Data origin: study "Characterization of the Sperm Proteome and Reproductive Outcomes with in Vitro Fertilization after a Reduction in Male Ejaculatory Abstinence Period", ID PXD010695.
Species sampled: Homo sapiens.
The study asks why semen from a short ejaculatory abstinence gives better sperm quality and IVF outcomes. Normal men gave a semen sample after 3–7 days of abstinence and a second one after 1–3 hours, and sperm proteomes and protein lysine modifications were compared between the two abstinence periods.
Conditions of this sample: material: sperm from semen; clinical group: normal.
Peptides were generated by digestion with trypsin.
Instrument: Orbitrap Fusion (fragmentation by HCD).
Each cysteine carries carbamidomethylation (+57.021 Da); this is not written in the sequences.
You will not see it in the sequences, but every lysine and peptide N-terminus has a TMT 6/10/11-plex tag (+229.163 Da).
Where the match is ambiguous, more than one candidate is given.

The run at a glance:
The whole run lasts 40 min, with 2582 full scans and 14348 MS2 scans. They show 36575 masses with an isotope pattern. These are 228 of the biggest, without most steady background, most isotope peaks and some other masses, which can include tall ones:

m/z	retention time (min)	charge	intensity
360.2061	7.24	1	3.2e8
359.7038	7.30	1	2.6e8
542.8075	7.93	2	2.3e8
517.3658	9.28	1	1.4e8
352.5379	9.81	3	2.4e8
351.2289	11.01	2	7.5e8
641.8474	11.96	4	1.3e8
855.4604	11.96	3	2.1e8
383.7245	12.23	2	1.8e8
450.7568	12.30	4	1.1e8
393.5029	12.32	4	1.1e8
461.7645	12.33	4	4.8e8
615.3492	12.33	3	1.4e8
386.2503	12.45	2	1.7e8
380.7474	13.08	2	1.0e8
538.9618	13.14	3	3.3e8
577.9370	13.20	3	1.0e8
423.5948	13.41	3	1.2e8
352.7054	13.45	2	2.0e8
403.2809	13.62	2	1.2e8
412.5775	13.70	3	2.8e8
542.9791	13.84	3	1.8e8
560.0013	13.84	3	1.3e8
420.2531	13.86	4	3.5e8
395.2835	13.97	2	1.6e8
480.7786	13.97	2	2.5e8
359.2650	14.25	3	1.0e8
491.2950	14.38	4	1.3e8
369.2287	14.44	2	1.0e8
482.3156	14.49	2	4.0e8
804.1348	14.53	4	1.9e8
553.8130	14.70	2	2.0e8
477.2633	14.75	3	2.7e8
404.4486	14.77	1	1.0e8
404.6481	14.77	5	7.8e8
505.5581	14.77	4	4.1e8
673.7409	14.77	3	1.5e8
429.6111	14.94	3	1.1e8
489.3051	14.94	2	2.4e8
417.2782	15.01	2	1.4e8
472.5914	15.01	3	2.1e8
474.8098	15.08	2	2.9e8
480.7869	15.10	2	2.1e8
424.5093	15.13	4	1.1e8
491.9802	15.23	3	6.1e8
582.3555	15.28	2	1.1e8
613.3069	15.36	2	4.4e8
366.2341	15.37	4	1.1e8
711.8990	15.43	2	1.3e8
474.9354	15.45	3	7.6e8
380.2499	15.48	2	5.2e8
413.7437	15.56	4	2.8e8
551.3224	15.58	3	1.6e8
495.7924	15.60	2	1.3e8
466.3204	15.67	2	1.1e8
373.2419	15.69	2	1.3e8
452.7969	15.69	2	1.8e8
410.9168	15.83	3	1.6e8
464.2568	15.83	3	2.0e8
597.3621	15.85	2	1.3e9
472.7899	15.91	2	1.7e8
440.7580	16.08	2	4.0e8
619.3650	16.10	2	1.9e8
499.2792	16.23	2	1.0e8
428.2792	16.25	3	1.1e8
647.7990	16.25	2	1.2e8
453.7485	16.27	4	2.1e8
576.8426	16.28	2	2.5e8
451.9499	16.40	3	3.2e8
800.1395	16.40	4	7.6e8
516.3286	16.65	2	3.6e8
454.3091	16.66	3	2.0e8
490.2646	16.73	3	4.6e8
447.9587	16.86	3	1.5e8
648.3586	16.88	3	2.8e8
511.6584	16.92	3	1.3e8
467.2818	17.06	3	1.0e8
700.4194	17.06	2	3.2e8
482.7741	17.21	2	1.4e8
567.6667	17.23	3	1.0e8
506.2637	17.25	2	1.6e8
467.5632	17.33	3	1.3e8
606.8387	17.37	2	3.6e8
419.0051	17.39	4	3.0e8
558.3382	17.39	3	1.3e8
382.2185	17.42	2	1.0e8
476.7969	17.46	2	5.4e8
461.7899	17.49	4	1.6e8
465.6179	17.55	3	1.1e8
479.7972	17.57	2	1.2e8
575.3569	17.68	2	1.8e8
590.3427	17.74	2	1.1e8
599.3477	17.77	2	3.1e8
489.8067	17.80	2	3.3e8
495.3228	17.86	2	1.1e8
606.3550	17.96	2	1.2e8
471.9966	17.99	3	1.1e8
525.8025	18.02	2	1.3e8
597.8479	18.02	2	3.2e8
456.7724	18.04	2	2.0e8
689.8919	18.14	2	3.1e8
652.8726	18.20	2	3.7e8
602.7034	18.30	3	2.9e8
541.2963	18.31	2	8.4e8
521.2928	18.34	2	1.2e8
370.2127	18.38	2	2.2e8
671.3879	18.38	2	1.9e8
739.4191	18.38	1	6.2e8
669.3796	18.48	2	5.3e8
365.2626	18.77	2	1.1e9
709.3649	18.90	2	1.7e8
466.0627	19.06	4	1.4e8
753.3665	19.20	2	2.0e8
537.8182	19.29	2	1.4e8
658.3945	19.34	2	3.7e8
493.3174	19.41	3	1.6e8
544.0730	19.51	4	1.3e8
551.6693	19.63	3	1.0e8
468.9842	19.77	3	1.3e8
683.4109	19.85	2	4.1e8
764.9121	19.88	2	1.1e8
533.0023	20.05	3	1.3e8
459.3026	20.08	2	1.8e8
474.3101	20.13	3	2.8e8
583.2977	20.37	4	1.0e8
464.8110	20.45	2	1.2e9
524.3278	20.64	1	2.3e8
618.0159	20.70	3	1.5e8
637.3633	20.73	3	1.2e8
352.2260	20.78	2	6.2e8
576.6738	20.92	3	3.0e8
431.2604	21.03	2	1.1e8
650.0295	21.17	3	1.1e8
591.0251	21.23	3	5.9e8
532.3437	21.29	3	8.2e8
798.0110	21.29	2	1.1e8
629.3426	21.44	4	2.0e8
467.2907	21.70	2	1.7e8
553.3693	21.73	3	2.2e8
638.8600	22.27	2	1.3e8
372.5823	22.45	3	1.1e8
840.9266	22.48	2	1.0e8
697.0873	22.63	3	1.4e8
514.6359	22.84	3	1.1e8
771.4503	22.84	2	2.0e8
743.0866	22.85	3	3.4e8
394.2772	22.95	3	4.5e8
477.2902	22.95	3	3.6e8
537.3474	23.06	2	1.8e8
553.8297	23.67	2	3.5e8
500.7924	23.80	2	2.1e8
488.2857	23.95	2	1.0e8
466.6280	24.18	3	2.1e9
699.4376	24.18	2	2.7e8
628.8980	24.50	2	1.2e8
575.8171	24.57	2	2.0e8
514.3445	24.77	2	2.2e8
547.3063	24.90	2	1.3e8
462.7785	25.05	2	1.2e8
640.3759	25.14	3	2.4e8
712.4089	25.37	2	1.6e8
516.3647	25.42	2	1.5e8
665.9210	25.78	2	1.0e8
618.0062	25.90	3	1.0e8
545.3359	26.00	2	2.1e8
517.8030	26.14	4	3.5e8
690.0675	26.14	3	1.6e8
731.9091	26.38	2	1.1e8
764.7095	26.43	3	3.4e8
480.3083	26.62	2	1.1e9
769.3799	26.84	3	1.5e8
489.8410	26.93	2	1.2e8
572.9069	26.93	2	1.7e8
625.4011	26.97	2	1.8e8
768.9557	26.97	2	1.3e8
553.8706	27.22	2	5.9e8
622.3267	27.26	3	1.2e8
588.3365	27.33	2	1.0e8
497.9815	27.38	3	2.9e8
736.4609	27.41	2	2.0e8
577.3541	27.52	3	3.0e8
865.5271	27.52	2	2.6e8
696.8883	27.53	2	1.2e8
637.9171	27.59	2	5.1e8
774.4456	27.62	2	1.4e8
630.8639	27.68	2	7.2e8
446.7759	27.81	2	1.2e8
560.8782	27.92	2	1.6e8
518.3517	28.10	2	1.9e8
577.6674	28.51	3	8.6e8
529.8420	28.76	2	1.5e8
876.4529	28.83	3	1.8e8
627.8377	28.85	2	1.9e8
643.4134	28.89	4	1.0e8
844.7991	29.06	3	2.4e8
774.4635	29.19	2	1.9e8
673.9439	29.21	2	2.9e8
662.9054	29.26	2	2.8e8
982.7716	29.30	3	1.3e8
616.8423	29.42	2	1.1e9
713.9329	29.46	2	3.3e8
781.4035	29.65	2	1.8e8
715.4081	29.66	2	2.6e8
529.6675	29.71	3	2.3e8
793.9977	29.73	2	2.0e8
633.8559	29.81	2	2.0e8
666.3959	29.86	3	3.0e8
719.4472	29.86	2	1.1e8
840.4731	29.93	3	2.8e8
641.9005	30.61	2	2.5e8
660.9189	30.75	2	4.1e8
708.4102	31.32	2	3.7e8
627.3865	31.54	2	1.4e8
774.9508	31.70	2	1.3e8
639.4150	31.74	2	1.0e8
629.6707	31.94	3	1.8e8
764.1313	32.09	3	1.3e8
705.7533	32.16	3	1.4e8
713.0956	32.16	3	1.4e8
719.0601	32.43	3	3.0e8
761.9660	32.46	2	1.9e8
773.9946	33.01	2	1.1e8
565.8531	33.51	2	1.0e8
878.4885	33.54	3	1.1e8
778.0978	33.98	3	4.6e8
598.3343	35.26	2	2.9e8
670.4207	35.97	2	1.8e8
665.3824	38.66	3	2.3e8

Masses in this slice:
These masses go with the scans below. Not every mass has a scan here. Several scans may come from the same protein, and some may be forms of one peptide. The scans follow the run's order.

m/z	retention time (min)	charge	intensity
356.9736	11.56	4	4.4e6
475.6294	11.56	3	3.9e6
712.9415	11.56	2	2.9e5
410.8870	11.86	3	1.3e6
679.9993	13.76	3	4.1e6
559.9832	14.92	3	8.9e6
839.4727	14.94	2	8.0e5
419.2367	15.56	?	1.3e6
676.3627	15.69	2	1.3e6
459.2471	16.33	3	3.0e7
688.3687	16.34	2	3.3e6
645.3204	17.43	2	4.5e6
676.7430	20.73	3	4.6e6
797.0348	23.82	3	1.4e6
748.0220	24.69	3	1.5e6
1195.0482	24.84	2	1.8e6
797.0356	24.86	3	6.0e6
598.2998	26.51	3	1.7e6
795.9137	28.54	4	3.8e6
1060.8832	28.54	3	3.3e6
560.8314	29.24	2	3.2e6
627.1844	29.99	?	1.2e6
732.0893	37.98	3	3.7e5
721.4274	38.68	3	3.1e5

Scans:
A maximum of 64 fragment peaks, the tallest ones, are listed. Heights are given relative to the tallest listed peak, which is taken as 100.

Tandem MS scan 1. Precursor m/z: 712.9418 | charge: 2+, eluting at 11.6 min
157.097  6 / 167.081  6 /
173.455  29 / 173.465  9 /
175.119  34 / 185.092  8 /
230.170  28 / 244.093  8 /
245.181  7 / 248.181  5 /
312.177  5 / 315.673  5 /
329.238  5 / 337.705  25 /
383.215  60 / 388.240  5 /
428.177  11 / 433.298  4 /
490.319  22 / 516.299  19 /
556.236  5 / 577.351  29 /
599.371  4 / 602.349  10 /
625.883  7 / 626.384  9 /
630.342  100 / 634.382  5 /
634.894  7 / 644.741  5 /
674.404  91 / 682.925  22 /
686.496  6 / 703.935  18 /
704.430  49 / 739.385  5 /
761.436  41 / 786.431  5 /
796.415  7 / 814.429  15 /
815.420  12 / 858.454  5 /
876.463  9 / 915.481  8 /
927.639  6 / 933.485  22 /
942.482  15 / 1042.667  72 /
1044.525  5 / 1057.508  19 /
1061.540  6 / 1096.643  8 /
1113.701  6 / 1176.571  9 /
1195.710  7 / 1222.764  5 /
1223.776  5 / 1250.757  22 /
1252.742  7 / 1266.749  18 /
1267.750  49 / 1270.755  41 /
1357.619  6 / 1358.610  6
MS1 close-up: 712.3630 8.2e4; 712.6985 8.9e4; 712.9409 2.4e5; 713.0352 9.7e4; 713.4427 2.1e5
Annotated peaks: y1 at 175.12, y2 at 312.18, y3 at 383.22, y6 at 739.39, y7 at 1096.64, b1 at 329.24, b2 at 686.50, b4 at 927.64, b5 at 1042.67, b6 at 1113.70, b7 at 1250.76, b7++ at 625.88, a7 at 1222.76, parent-H2O++ at 703.94, parent-NH3++ at 704.43, cleaved tag at 230.17, b7++ M+1 at 626.38, a7 M+1 at 1223.78
Call: VKIQDAHR (confidence 0.99)
Source protein: WD repeat-containing protein 1 (WDR1, O75083)

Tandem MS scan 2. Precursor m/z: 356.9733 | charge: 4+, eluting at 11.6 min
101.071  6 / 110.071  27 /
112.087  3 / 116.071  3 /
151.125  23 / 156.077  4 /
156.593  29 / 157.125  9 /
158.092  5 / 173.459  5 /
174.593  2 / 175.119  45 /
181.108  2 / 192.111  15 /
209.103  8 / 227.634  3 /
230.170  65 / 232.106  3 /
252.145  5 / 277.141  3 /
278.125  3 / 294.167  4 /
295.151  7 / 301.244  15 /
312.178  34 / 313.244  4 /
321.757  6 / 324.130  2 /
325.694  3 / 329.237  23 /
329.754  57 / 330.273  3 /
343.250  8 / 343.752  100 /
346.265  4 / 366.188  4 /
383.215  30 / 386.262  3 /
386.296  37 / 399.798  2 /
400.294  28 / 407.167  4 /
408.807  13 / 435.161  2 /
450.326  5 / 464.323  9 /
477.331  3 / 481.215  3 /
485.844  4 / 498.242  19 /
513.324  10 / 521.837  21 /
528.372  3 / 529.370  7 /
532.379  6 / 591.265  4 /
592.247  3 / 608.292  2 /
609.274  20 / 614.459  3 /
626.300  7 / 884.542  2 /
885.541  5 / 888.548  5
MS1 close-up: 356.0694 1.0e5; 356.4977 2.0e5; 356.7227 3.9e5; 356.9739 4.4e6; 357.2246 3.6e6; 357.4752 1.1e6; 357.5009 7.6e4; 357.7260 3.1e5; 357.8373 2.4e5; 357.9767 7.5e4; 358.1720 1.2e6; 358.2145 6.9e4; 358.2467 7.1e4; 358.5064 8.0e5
Same neutral mass as scan 1, in a different charge state and at about the same time. Shared peaks include that scan's b1, y1, y2 and y3.
Annotated peaks: y1 at 175.12, y2 at 312.18, y2++ at 156.59, y3 at 383.22, y3++ at 192.11, y4 at 498.24, y5 at 626.30, b1 at 329.24, b2++ at 343.75, b3++ at 400.29, b4++ at 464.32, b5++ at 521.84, y1-NH3 at 158.09, y2-H2O at 294.17, y2-NH3 at 295.15, y3-NH3 at 366.19, y4-NH3 at 481.22, y5-H2O at 608.29, y5-NH3 at 609.27, b5-NH3++ at 513.32, a1 at 301.24, internal-AH-CO at 181.11, internal-AH at 209.10, internal-DAH at 324.13, imm. Q at 101.07, imm. H at 110.07, imm. R-NH3 at 112.09, cleaved tag at 230.17
Call: VKIQDAHR (confidence 0.99)
Source protein: WD repeat-containing protein 1 (WDR1, O75083)

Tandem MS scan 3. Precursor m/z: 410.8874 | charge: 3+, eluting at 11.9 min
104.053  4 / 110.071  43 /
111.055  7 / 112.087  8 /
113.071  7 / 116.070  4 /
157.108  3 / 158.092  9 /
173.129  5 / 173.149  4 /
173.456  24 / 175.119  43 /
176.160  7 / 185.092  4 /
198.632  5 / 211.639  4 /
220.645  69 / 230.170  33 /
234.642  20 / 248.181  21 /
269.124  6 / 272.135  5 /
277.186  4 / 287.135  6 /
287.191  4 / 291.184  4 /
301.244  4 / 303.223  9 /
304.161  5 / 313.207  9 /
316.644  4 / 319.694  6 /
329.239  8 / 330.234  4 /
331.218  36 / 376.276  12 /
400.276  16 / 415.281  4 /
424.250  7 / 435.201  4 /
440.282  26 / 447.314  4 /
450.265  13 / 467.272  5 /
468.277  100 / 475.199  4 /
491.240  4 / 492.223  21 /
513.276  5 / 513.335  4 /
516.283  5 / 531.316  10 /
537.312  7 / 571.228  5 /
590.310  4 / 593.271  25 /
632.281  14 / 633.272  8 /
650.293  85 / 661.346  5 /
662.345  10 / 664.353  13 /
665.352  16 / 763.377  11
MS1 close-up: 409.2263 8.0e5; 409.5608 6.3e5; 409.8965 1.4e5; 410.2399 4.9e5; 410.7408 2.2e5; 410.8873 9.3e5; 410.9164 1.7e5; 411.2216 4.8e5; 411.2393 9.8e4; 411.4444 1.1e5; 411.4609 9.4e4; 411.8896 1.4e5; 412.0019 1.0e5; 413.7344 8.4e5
Annotated peaks: y1 at 175.12, y2 at 304.16, y3 at 435.20, y4 at 492.22, y5 at 593.27, y6 at 650.29, y7 at 763.38, b1 at 331.22, b2 at 468.28, b2++ at 234.64, b3++ at 291.18, b4++ at 319.69, y1-H2O at 157.11, y1-NH3 at 158.09, y2-NH3 at 287.14, y4-NH3 at 475.20, y6-H2O at 632.28, y6-NH3 at 633.27, y6-H2O++ at 316.64, b2-H2O at 450.27, a1 at 303.22, a2 at 440.28, imm. M at 104.05, imm. H at 110.07, imm. R-NH3 at 112.09, cleaved tag at 230.17
Call: THLGTGMER (confidence 0.99)
Source protein: Focal adhesion kinase 1 (PTK2, Q05397)

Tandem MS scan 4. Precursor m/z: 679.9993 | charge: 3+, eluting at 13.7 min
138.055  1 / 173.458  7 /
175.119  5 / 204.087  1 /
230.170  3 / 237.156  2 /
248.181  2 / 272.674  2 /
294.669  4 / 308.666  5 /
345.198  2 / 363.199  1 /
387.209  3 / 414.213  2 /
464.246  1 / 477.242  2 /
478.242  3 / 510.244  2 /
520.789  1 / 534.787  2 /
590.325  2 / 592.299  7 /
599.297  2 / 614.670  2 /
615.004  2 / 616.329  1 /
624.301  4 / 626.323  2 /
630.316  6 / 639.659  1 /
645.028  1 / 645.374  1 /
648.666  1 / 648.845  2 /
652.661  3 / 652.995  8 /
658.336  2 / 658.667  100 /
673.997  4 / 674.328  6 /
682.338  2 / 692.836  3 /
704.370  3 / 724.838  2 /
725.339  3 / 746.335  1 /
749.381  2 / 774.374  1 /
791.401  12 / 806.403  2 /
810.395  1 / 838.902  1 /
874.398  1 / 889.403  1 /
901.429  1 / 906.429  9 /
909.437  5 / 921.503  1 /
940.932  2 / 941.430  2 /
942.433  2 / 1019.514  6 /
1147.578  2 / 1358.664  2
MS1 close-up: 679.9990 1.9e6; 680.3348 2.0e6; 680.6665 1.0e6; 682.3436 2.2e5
Annotated peaks: y1 at 175.12, y3 at 363.20, y4 at 477.24, y5 at 590.33, y6 at 704.37, y7 at 791.40, y8 at 906.43, y9 at 1019.51, y10 at 1147.58, b1 at 345.20, b3 at 616.33, b3++ at 308.67, b6++ at 510.24, b8++ at 624.30, b10++ at 724.84, y7-NH3 at 774.37, y8-NH3 at 889.40, y12-CH4SO at 1358.66, b3-NH3 at 599.30, b4-NH3 at 746.34, b5-NH3 at 874.40, parent-CH4SO+++ at 658.67, parent-H2O+++ at 674.00, parent-NH3+++ at 674.33, cleaved tag at 230.17, b10++ M+1 at 725.34
Call: DRDM(ox)QQLDSNLNSTR (confidence 0.99)
Source protein: Mitochondria-eating protein (SPATA18, Q8TC71)

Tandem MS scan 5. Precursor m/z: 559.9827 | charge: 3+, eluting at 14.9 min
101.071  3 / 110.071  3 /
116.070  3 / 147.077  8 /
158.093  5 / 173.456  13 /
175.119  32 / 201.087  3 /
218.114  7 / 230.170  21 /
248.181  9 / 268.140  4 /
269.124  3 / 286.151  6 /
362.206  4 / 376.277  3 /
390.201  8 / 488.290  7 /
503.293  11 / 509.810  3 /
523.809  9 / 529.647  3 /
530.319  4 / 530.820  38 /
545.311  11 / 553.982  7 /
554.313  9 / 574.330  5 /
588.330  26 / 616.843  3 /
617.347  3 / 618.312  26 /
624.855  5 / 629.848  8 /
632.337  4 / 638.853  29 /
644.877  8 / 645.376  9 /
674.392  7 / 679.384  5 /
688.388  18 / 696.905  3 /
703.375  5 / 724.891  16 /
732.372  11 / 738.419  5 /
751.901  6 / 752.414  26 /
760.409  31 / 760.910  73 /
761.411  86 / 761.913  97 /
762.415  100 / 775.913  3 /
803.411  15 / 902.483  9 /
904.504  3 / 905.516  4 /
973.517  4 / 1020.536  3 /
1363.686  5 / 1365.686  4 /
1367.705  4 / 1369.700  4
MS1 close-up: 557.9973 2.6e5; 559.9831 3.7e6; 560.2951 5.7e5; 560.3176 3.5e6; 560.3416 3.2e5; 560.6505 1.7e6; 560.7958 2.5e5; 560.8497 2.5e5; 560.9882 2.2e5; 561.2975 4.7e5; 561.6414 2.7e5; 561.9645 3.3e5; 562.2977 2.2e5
Annotated peaks: y1 at 175.12, y5 at 632.34, y6 at 703.38, y7++ at 530.82, y9++ at 644.88, b1 at 390.20, b3 at 618.31, b4++ at 488.29, b5++ at 523.81, b6++ at 588.33, b7++ at 638.85, b8++ at 688.39, b9++ at 752.41, y1-NH3 at 158.09, y2-NH3 at 286.15, b7-H2O++ at 629.85, b8-H2O++ at 679.38, a1 at 362.21, parent-H2O+++ at 553.98, parent-NH3+++ at 554.31, imm. Q at 101.07, cleaved tag at 230.17, y9++ M+1 at 645.38
Call: CIDKAETVQR (confidence 0.99)
Source protein: Mitochondria-eating protein (SPATA18, Q8TC71)

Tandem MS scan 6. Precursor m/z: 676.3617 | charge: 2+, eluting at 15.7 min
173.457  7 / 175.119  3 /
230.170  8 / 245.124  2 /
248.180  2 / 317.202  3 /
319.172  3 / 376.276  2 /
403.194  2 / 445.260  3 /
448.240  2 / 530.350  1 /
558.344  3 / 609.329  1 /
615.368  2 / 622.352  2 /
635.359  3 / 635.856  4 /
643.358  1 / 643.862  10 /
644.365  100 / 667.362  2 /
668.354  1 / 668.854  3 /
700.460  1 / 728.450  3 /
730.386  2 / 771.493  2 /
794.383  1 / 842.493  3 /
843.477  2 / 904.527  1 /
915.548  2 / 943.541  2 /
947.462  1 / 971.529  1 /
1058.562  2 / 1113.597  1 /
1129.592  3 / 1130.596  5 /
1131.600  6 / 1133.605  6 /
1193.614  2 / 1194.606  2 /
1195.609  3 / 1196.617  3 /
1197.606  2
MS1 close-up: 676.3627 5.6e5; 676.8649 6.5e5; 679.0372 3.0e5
Annotated peaks: y1 at 175.12, y7 at 794.38, b1 at 317.20, b2 at 445.26, b3 at 558.34, b4 at 615.37, b5 at 728.45, b6 at 842.49, b7 at 943.54, y2-NH3 at 245.12, y7-CH4SO at 730.39, y9-CH4SO at 971.53, a3 at 530.35, a5 at 700.46, a7 at 915.55, parent-CH4SO++ at 644.37, parent-H2O++ at 667.36, cleaved tag at 230.17
Call: SQIGLNTM(ox)SR (confidence 0.90)
Source protein: Mitochondria-eating protein (SPATA18, Q8TC71)

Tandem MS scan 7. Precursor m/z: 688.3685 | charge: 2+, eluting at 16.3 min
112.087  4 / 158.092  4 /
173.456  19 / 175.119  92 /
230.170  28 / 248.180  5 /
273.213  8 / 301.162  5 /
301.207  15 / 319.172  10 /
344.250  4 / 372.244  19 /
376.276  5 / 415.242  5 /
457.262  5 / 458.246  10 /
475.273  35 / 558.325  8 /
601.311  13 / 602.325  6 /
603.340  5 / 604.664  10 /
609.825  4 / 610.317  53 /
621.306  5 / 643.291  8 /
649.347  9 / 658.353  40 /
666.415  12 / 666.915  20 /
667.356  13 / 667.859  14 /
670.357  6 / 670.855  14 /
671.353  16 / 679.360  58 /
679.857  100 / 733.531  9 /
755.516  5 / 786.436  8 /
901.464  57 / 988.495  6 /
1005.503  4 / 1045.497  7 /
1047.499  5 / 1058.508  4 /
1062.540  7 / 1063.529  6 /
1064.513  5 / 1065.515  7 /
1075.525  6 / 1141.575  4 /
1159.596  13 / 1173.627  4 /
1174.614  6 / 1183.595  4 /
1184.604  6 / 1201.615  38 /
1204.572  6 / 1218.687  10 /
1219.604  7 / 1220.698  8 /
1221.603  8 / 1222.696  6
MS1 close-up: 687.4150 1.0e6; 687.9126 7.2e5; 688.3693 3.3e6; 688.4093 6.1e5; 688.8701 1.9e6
Annotated peaks: y1 at 175.12, y4 at 475.27, y9 at 1075.53, b1 at 301.21, b2 at 372.24, b3 at 558.33, b5 at 786.44, b6 at 901.46, b7 at 988.50, b9 at 1201.62, b9++ at 601.31, y1-NH3 at 158.09, y4-H2O at 457.26, y4-NH3 at 458.25, y6-H2O at 671.35, y9-NH3 at 1058.51, b9-H2O at 1183.60, a1 at 273.21, a2 at 344.25, a9 at 1173.63, parent-H2O++ at 679.36, parent-NH3++ at 679.86, internal-SGR at 301.16, imm. R-NH3 at 112.09, cleaved tag at 230.17
Call: AAWEVDSGRR (confidence 0.99)
Source protein: Medium-chain specific acyl-CoA dehydrogenase, mitochondrial (ACADM, P11310)

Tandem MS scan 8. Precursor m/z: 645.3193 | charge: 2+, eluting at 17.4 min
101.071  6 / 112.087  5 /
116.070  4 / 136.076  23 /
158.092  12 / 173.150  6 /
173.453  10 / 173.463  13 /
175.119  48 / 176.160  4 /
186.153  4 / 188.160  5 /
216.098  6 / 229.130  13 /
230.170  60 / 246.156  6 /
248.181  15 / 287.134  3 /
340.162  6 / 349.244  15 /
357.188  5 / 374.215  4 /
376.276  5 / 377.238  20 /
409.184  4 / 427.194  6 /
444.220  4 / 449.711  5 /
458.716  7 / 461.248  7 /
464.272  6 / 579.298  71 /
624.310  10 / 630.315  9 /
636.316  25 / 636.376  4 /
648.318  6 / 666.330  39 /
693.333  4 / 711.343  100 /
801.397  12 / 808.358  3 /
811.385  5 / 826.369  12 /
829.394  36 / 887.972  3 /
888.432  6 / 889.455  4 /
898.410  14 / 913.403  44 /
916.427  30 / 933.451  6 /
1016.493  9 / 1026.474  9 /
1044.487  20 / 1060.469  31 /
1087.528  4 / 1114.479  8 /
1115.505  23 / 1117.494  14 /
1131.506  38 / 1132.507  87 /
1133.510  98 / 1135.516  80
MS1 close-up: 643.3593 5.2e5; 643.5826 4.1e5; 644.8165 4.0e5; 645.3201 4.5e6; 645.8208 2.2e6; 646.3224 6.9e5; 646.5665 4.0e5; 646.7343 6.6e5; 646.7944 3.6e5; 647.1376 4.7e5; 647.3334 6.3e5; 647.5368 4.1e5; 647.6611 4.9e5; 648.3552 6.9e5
Annotated peaks: y1 at 175.12, y2 at 246.16, y3 at 374.22, y4 at 461.25, y5 at 624.31, y6 at 711.34, y7 at 826.37, y8 at 913.40, b1 at 377.24, b2 at 464.27, b3 at 579.30, b4 at 666.33, b5 at 829.39, b6 at 916.43, b7 at 1044.49, y1-NH3 at 158.09, y2-NH3 at 229.13, y3-NH3 at 357.19, y4-NH3 at 444.22, y6-H2O at 693.33, y7-H2O at 808.36, b4-H2O at 648.32, b5-H2O at 811.39, b6-H2O at 898.41, b7-H2O at 1026.47, a1 at 349.24, a5 at 801.40, a6 at 888.43, a7 at 1016.49, parent-H2O++ at 636.32, internal-SQ at 216.10, internal-SQA at 287.13, imm. Q at 101.07, imm. R-NH3 at 112.09, imm. Y at 136.08, cleaved tag at 230.17
Call: FSDSYSQAR (confidence 0.99)
Source protein: Mitochondria-eating protein (SPATA18, Q8TC71)

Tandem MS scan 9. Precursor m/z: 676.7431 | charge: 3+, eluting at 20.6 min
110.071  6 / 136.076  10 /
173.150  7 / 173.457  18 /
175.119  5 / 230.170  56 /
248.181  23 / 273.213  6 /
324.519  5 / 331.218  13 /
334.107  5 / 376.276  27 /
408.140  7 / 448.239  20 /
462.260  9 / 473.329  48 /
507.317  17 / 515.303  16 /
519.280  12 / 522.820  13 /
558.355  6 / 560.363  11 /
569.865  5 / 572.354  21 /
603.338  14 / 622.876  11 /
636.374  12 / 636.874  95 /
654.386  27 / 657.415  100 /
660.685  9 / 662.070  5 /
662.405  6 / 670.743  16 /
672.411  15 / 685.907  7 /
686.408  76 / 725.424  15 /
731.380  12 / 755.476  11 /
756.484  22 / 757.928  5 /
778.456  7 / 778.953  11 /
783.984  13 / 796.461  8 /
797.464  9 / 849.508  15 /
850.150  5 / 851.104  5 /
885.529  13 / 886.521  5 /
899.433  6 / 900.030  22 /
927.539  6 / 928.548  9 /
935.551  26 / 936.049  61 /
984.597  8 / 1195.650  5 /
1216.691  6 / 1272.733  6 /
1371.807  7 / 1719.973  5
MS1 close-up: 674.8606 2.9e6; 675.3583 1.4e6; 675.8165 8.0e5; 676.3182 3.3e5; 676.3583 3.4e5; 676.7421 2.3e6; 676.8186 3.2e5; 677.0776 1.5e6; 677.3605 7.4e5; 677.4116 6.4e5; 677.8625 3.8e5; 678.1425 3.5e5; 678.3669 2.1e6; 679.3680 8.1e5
Annotated peaks: y1 at 376.28, y2 at 473.33, y3 at 560.36, y4 at 657.42, y5 at 756.48, y6 at 885.53, y7 at 984.60, y10++ at 755.48, y11++ at 783.98, y12++ at 849.51, b1 at 331.22, b2 at 462.26, b3 at 519.28, b6++ at 522.82, b7++ at 572.35, b8 at 1272.73, b8++ at 636.87, b9 at 1371.81, b9++ at 686.41, b11++ at 778.46, parent-H2O+++ at 670.74, cleaved tag at 230.17, b11++ M+1 at 778.95
Call: TMGPAKVEVPSPK (confidence 0.99)
Source protein: Enkurin (ENKUR, Q8TC29)

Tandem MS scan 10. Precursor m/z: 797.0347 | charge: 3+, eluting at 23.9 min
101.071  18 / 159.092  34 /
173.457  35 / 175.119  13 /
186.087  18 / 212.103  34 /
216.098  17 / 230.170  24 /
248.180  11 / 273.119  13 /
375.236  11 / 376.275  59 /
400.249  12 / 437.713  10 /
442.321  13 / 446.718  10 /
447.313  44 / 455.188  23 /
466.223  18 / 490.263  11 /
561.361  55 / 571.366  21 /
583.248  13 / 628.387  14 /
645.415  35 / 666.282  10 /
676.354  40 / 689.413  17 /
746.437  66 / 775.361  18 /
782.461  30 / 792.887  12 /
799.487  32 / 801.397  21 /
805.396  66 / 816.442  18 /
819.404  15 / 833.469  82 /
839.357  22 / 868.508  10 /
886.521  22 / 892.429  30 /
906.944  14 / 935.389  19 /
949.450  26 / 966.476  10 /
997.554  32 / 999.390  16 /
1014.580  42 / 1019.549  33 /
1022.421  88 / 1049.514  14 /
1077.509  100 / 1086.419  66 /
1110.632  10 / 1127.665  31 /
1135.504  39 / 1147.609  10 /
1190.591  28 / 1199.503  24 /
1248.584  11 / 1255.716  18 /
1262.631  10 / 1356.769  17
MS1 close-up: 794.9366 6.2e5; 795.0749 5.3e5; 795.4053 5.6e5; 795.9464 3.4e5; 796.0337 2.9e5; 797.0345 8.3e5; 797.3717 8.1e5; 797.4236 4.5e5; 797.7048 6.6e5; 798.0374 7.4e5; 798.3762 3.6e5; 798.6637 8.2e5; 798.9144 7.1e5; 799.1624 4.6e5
Annotated peaks: y1 at 175.12, y3 at 375.24, y4 at 490.26, y7 at 839.36, y8 at 999.39, y9 at 1086.42, y10 at 1199.50, b4 at 676.35, b5 at 805.40, b6 at 892.43, b7 at 949.45, b8 at 1077.51, b9 at 1190.59, y7-CH4SO at 775.36, y8-CH4SO at 935.39, y9-CH4SO at 1022.42, y10-CH4SO at 1135.50, y11-CH4SO at 1248.58, a8 at 1049.51, internal-SGQ at 273.12, imm. Q at 101.07, cleaved tag at 230.17
Call: MTVDESGQLISCSM(ox)DDTVR (confidence 0.99)
Source protein: WD repeat-containing protein 1 (WDR1, O75083)

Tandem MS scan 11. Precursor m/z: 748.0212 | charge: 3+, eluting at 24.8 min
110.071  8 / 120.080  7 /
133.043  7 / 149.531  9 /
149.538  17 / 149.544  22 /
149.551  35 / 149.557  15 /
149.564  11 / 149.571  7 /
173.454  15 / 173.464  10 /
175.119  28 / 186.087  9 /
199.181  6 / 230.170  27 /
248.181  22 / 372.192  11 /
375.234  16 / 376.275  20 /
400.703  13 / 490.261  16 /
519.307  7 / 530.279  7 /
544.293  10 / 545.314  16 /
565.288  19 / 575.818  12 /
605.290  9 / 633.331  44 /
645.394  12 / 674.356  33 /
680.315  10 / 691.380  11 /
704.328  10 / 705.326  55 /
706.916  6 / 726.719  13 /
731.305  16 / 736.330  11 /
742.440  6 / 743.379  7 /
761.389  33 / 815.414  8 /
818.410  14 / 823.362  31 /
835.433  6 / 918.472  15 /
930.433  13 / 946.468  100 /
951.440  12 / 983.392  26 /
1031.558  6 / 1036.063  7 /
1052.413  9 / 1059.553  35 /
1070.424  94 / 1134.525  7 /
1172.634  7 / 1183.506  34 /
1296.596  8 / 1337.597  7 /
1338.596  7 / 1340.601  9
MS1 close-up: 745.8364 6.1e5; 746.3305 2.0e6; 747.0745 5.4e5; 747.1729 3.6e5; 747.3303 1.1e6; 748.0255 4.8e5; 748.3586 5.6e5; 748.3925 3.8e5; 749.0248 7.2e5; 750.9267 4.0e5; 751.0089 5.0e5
Relative to scan 10, the neutral mass is about 147.04 Da lighter. Shared peaks include scan 10's y1, y3 and y4.
Annotated peaks: y1 at 175.12, y3 at 375.23, y4 at 490.26, y5 at 605.29, y6 at 736.33, y7 at 823.36, y8 at 983.39, y9 at 1070.42, y10 at 1183.51, y11 at 1296.60, b3 at 545.31, b4 at 674.36, b5 at 761.39, b6 at 818.41, b7 at 946.47, b8 at 1059.55, b9 at 1172.63, y9-H2O at 1052.41, b5-H2O at 743.38, a7 at 918.47, a8 at 1031.56, internal-GQ at 186.09, imm. C(cam) at 133.04, cleaved tag at 230.17
Call: TVDESGQLISCSMDDTVR (confidence 0.99)
Source protein: WD repeat-containing protein 1 (WDR1, O75083)

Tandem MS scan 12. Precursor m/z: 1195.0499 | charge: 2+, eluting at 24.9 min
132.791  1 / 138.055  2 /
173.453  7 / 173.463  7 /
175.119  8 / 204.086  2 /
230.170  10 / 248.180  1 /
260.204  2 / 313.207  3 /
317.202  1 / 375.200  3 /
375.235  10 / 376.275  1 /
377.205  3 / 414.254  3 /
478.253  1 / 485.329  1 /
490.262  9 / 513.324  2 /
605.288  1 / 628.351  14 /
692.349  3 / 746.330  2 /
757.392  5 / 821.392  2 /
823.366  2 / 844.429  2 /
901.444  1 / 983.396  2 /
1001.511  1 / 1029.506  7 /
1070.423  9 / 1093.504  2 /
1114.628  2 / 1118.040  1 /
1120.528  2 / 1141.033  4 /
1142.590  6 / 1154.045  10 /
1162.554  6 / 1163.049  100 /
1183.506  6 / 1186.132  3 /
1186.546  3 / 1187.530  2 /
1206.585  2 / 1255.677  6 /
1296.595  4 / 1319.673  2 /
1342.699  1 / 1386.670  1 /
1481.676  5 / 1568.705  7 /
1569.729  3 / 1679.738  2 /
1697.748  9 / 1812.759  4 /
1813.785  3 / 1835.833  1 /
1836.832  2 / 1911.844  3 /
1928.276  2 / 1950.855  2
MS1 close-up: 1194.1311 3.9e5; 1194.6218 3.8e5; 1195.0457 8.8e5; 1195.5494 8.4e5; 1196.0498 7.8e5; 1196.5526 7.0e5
The same neutral mass as scan 10, at another charge. A modification may sit on another residue here, which would move the fragments between the two sites. Shared peaks include that scan's y1, y3 and y4.
Annotated peaks: y1 at 175.12, y3 at 375.24, y4 at 490.26, y5 at 605.29, y7 at 823.37, y8 at 983.40, y9 at 1070.42, y10 at 1183.51, y11 at 1296.60, y13 at 1481.68, y14 at 1568.71, y15 at 1697.75, y16 at 1812.76, y17 at 1911.84, b1 at 377.21, b2 at 478.25, b4 at 692.35, b5 at 821.39, b8 at 1093.50, b9 at 1206.59, b10 at 1319.67, y15-H2O at 1679.74, b2-CH4SO at 414.25, b3-CH4SO at 513.32, b4-CH4SO at 628.35, b5-CH4SO at 757.39, b6-CH4SO at 844.43, b7-CH4SO at 901.44, b8-CH4SO at 1029.51, b9-CH4SO at 1142.59, b10-CH4SO at 1255.68, b11-CH4SO at 1342.70, b15-CH4SO at 1835.83, b16-CH4SO at 1950.86, parent-CH4SO++ at 1163.05, cleaved tag at 230.17, b15-CH4SO M+1 at 1836.83
Call: M(ox)TVDESGQLISCSMDDTVR (confidence 0.99)
Source protein: WD repeat-containing protein 1 (WDR1, O75083)

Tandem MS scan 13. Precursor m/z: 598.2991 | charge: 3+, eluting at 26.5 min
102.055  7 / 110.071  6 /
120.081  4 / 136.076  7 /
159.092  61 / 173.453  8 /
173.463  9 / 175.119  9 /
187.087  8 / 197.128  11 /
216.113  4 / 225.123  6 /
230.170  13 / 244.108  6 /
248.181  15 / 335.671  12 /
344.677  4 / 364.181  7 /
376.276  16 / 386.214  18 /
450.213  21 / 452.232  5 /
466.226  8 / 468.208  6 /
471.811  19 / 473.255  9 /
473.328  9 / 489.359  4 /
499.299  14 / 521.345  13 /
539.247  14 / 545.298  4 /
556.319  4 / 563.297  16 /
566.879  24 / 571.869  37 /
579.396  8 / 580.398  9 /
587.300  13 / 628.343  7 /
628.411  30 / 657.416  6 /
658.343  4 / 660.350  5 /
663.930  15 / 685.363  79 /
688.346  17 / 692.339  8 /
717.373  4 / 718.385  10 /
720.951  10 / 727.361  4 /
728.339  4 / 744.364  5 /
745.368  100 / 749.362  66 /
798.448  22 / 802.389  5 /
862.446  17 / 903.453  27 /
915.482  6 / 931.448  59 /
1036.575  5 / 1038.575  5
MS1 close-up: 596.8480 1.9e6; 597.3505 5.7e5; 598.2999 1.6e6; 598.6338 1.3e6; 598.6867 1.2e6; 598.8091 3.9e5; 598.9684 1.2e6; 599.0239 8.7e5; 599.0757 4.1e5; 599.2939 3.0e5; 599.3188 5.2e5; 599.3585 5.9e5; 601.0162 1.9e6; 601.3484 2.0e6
Annotated peaks: y1 at 175.12, y4 at 450.21, y5 at 563.30, y6 at 692.34, y7 at 749.36, y8 at 862.45, b2 at 473.26, b3 at 587.30, b4 at 688.35, b5 at 745.37, b6 at 931.45, y4-CH4SO at 386.21, y5-CH4SO at 499.30, y6-CH4SO at 628.34, y7-CH4SO at 685.36, y8-CH4SO at 798.45, b5-H2O at 727.36, b5-NH3 at 728.34, a4 at 660.35, a5 at 717.37, a6 at 903.45, internal-GW-CO at 216.11, internal-GW at 244.11, imm. E at 102.06, imm. W at 159.09, cleaved tag at 230.17
Call: DQNTGWIGELGAM(ox)R (confidence 0.99)
Source protein: L-amino-acid oxidase (IL4I1, Q96RQ9)

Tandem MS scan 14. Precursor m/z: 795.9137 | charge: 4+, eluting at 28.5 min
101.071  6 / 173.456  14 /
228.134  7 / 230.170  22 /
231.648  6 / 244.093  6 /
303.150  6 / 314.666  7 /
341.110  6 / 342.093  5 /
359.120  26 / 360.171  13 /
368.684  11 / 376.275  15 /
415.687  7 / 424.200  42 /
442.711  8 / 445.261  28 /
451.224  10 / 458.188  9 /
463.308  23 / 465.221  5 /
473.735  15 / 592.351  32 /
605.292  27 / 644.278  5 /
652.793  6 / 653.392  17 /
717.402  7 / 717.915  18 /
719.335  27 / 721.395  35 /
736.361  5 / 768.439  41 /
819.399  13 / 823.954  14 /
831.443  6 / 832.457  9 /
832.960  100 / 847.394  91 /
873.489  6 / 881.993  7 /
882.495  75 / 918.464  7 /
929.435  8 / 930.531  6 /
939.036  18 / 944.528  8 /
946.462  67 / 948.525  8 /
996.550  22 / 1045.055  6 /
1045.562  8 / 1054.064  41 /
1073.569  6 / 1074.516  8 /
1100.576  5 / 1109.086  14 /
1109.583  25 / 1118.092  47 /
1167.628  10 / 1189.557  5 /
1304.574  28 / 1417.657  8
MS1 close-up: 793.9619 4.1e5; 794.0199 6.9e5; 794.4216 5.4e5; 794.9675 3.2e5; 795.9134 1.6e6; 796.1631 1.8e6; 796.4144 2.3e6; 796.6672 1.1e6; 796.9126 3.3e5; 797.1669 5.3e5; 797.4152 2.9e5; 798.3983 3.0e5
Annotated peaks: y1 at 376.28, y2 at 463.31, y3 at 592.35, y4 at 721.40, y6 at 948.53, y7++ at 653.39, y8++ at 717.92, y9++ at 768.44, y10++ at 832.96, y11++ at 882.50, y12++ at 939.04, y13++ at 996.55, y14++ at 1054.06, y15++ at 1118.09, y16++ at 1167.63, b2 at 445.26, b3 at 605.29, b4 at 719.34, b5 at 847.39, b6 at 946.46, b7 at 1074.52, b8 at 1189.56, b9 at 1304.57, b10 at 1417.66, y10-H2O++ at 823.95, y11-H2O++ at 873.49, y12-NH3++ at 930.53, y14-H2O++ at 1045.06, y15-H2O++ at 1109.09, y15-NH3++ at 1109.58, b6-NH3 at 929.44, a5 at 819.40, a6 at 918.46, internal-QV at 228.13, internal-QD at 244.09, internal-QDD at 359.12, internal-VQDD at 458.19, internal-ETEK at 717.40, imm. Q at 101.07, cleaved tag at 230.17, y14-H2O++ M+1 at 1045.56
Call: SQCNQVQDDLVETEKNLEESK (confidence 0.99)
Source protein: Mitochondria-eating protein (SPATA18, Q8TC71)

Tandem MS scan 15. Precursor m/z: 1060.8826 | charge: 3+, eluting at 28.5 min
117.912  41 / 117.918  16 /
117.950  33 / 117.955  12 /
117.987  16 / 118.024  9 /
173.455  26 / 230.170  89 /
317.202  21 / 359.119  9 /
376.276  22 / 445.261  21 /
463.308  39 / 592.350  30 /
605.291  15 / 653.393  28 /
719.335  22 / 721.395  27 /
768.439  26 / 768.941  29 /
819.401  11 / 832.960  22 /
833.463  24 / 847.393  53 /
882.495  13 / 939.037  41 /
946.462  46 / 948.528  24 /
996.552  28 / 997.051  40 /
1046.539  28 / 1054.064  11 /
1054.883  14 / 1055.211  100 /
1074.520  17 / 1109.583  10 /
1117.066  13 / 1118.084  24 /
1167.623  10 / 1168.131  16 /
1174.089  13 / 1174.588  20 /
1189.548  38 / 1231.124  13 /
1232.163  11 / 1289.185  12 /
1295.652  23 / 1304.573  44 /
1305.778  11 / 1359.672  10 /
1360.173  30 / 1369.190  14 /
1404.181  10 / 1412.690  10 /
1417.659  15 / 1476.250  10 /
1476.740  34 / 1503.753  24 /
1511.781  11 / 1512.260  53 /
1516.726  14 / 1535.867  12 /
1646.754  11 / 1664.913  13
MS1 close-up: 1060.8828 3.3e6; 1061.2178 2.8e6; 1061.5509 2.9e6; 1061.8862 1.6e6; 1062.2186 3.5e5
Same neutral mass as scan 14, at another charge and at about the same time. Recurring here: that scan's y9++, y10++, y11++, y12++, y13++, y14++, y15++ and y16++.
Annotated peaks: y1 at 376.28, y2 at 463.31, y3 at 592.35, y4 at 721.40, y6 at 948.53, y7 at 1305.78, y7++ at 653.39, y9 at 1535.87, y9++ at 768.44, y10 at 1664.91, y10++ at 832.96, y11++ at 882.50, y12++ at 939.04, y13++ at 996.55, y14++ at 1054.06, y15++ at 1118.08, y16++ at 1167.62, b1 at 317.20, b2 at 445.26, b3 at 605.29, b4 at 719.34, b5 at 847.39, b6 at 946.46, b7 at 1074.52, b8 at 1189.55, b9 at 1304.57, b10 at 1417.66, b11 at 1516.73, b15++ at 1117.07, b16++ at 1174.09, b19++ at 1359.67, y15-NH3++ at 1109.58, y19-NH3++ at 1360.17, a5 at 819.40, parent-H2O+++ at 1054.88, parent-NH3+++ at 1055.21, internal-QDD at 359.12, cleaved tag at 230.17, y9++ M+1 at 768.94, y10++ M+1 at 833.46, y13++ M+1 at 997.05, y16++ M+1 at 1168.13, b16++ M+1 at 1174.59
Call: SQCNQVQDDLVETEKNLEESK (confidence 0.99)
Source protein: Mitochondria-eating protein (SPATA18, Q8TC71)

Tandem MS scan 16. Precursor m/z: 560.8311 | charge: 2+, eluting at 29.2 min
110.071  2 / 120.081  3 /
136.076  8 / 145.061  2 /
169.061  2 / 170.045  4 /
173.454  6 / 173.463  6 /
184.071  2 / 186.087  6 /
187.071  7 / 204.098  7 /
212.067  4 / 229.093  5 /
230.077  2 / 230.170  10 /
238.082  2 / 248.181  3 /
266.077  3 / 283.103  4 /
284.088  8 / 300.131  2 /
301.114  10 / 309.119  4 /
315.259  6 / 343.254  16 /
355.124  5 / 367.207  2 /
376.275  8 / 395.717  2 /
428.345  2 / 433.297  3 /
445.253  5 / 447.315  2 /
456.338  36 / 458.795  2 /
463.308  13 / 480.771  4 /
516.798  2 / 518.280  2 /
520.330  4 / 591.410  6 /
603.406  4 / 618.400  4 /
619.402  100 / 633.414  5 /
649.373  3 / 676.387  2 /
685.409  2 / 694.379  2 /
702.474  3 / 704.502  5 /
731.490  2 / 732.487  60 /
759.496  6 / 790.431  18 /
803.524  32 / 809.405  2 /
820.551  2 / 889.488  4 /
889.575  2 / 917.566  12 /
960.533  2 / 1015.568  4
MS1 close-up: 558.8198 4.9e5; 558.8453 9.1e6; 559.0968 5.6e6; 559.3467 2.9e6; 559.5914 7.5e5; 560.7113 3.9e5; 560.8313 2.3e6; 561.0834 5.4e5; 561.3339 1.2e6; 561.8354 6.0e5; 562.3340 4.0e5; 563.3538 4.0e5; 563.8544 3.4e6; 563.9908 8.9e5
Annotated peaks: y2 at 204.10, b1 at 343.25, b2 at 456.34, b3 at 619.40, b4 at 732.49, b5 at 803.52, b6 at 917.57, y2-H2O at 186.09, y2-NH3 at 187.07, y3-H2O at 300.13, y3-NH3 at 301.11, a1 at 315.26, a2 at 428.35, a3 at 591.41, a6 at 889.58, internal-NN at 229.09, imm. Y at 136.08, cleaved tag at 230.17
Call: IIYIANNA (confidence 0.99)
Source protein: Enkurin (ENKUR, Q8TC29)

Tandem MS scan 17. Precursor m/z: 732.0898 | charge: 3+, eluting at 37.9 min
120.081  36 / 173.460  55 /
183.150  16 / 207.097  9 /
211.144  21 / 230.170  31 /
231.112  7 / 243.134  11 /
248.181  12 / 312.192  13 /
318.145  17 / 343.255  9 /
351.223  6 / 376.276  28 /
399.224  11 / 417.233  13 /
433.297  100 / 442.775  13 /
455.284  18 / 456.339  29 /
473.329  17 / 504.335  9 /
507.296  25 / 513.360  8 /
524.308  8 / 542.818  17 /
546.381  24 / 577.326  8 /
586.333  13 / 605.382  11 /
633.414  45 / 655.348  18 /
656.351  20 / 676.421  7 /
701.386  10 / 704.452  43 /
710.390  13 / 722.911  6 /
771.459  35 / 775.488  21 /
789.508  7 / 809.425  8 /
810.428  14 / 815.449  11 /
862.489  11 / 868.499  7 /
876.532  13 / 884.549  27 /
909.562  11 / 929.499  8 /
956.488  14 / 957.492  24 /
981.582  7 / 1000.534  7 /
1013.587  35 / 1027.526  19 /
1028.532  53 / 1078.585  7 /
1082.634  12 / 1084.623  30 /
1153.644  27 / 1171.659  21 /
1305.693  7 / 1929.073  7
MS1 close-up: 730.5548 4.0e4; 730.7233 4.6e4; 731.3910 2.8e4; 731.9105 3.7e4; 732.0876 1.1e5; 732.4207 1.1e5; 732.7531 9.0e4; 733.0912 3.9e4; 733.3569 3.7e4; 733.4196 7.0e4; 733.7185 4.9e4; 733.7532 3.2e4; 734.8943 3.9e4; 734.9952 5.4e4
Annotated peaks: y1 at 376.28, y2 at 433.30, y3 at 546.38, y4 at 633.41, y5 at 704.45, y6 at 775.49, y7 at 876.53, b1 at 343.26, b2 at 456.34, b4 at 771.46, b5 at 884.55, b6 at 1013.59, b7 at 1084.62, b8 at 1171.66, b8-H2O at 1153.64, internal-LP-CO at 183.15, internal-LP at 211.14, internal-LE at 243.13, imm. F at 120.08, cleaved tag at 230.17
Call: LLPW(diox)LEASFTAASLGK (confidence 0.90)
Source protein: Mitochondria-eating protein (SPATA18, Q8TC71)

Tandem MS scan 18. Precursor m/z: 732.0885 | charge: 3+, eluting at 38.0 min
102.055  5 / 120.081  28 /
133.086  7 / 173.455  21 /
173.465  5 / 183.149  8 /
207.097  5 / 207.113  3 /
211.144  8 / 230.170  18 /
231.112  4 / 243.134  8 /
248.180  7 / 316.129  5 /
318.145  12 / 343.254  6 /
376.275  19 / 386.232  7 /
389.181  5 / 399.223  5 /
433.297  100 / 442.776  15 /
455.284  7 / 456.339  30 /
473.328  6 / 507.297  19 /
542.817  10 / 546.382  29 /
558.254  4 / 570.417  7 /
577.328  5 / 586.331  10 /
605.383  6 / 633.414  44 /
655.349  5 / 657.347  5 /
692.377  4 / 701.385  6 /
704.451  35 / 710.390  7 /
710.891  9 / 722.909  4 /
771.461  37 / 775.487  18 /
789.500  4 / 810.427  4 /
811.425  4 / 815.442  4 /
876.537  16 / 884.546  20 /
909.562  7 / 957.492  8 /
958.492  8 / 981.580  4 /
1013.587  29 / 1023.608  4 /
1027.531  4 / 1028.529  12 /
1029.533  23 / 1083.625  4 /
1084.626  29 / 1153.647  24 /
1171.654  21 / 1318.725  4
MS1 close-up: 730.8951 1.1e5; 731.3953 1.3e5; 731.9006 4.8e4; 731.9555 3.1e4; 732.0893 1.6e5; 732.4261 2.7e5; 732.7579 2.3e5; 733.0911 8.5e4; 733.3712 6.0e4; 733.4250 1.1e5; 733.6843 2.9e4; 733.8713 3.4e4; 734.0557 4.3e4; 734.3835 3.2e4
Same precursor as scan 17 and at about the same time. Shared peaks include scan 17's b8, y1, y2, y3, y4, y5, y6 and y7.
Annotated peaks: y1 at 376.28, y2 at 433.30, y3 at 546.38, y4 at 633.41, y5 at 704.45, y6 at 775.49, y7 at 876.54, y8 at 1023.61, b1 at 343.25, b2 at 456.34, b4 at 771.46, b5 at 884.55, b6 at 1013.59, b7 at 1084.63, b8 at 1171.65, b9 at 1318.73, b8-H2O at 1153.65, internal-LP-CO at 183.15, internal-LP at 211.14, internal-LE at 243.13, internal-PW(diox) at 316.13, internal-PW(diox)LE at 558.25, imm. E at 102.06, imm. F at 120.08, cleaved tag at 230.17
Call: LLPW(diox)LEASFTAASLGK (confidence 0.90)
Source protein: Mitochondria-eating protein (SPATA18, Q8TC71)

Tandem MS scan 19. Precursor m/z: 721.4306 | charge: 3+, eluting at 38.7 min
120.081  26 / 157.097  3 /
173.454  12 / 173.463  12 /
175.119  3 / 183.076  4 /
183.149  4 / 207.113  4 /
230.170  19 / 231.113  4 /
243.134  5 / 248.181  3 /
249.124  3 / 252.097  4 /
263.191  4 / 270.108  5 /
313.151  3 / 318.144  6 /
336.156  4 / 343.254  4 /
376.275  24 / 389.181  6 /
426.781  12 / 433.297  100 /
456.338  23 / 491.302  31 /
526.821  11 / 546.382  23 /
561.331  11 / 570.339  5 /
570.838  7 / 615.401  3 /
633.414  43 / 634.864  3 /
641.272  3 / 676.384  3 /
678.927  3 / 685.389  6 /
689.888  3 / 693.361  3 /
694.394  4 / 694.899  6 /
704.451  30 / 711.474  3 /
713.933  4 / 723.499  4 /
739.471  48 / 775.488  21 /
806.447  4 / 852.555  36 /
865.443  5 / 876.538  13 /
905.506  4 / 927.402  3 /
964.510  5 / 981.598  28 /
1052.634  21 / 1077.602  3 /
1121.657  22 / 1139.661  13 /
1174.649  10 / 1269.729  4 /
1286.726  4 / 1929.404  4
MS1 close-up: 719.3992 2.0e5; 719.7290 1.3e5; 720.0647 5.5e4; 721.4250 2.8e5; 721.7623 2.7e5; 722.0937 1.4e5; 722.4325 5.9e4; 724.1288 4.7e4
Compared with scan 18, the neutral mass is about 31.97 Da lighter. Recurring here: scan 18's b2, y1, y2, y3, y4, y5, y6 and y7. Shifted by that mass: scan 18's b4 to 739.47, b5 to 852.56, b6 to 981.60, b7 to 1052.63, b8 to 1139.66.
Annotated peaks: y1 at 376.28, y2 at 433.30, y3 at 546.38, y4 at 633.41, y5 at 704.45, y6 at 775.49, y7 at 876.54, b1 at 343.25, b2 at 456.34, b4 at 739.47, b5 at 852.56, b6 at 981.60, b7 at 1052.63, b8 at 1139.66, b9 at 1286.73, y4-H2O at 615.40, b8-H2O at 1121.66, a4 at 711.47, internal-FT-H2O at 231.11, internal-LE at 243.13, internal-FT at 249.12, internal-SFT-H2O at 318.14, internal-SFT at 336.16, imm. F at 120.08, cleaved tag at 230.17
Call: LLPWLEASFTAASLGK (confidence 0.90)
Source protein: Mitochondria-eating protein (SPATA18, Q8TC71)

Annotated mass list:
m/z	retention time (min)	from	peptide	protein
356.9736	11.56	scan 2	VKIQDAHR	WDR1
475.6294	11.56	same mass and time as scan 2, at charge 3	VKIQDAHR	WDR1
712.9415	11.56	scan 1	VKIQDAHR	WDR1
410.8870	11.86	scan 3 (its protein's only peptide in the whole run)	THLGTGMER	PTK2 (rests on one peptide)
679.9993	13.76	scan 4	DRDM(ox)QQLDSNLNSTR	SPATA18
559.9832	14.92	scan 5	CIDKAETVQR	SPATA18
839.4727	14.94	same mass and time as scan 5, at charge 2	CIDKAETVQR	SPATA18
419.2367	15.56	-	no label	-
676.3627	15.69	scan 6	SQIGLNTM(ox)SR	SPATA18
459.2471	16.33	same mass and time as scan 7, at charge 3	AAWEVDSGRR	ACADM
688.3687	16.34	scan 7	AAWEVDSGRR	ACADM
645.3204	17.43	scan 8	FSDSYSQAR	SPATA18
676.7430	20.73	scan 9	TMGPAKVEVPSPK	ENKUR
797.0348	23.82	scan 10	MTVDESGQLISCSM(ox)DDTVR	WDR1
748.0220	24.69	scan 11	TVDESGQLISCSMDDTVR	WDR1
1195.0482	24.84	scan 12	M(ox)TVDESGQLISCSMDDTVR	WDR1
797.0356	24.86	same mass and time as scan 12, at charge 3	M(ox)TVDESGQLISCSMDDTVR	WDR1
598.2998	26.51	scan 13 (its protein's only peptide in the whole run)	DQNTGWIGELGAM(ox)R	IL4I1 (rests on one peptide)
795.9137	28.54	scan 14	SQCNQVQDDLVETEKNLEESK	SPATA18
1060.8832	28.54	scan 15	SQCNQVQDDLVETEKNLEESK	SPATA18
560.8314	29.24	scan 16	IIYIANNA	ENKUR
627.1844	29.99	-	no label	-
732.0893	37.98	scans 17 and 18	LLPW(diox)LEASFTAASLGK	SPATA18
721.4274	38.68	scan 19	LLPWLEASFTAASLGK	SPATA18

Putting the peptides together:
- Scans 1, 2, 10, 11 and 12: 3 peptides of WD repeat-containing protein 1 (WDR1, O75083). These scans cover residues 371-389 and 568-575 of its 606 residues.
- Scans 4, 5, 6, 8, 14, 15, 17, 18 and 19: 6 peptides of Mitochondria-eating protein (SPATA18, Q8TC71). These scans cover residues 78-93, 118-153, 306-314, 324-333 and 515-524 of its 538 residues.
- Scans 9 and 16: 2 peptides of Enkurin (ENKUR, Q8TC29). These scans cover residues 48-60 and 249-256 of its 256 residues.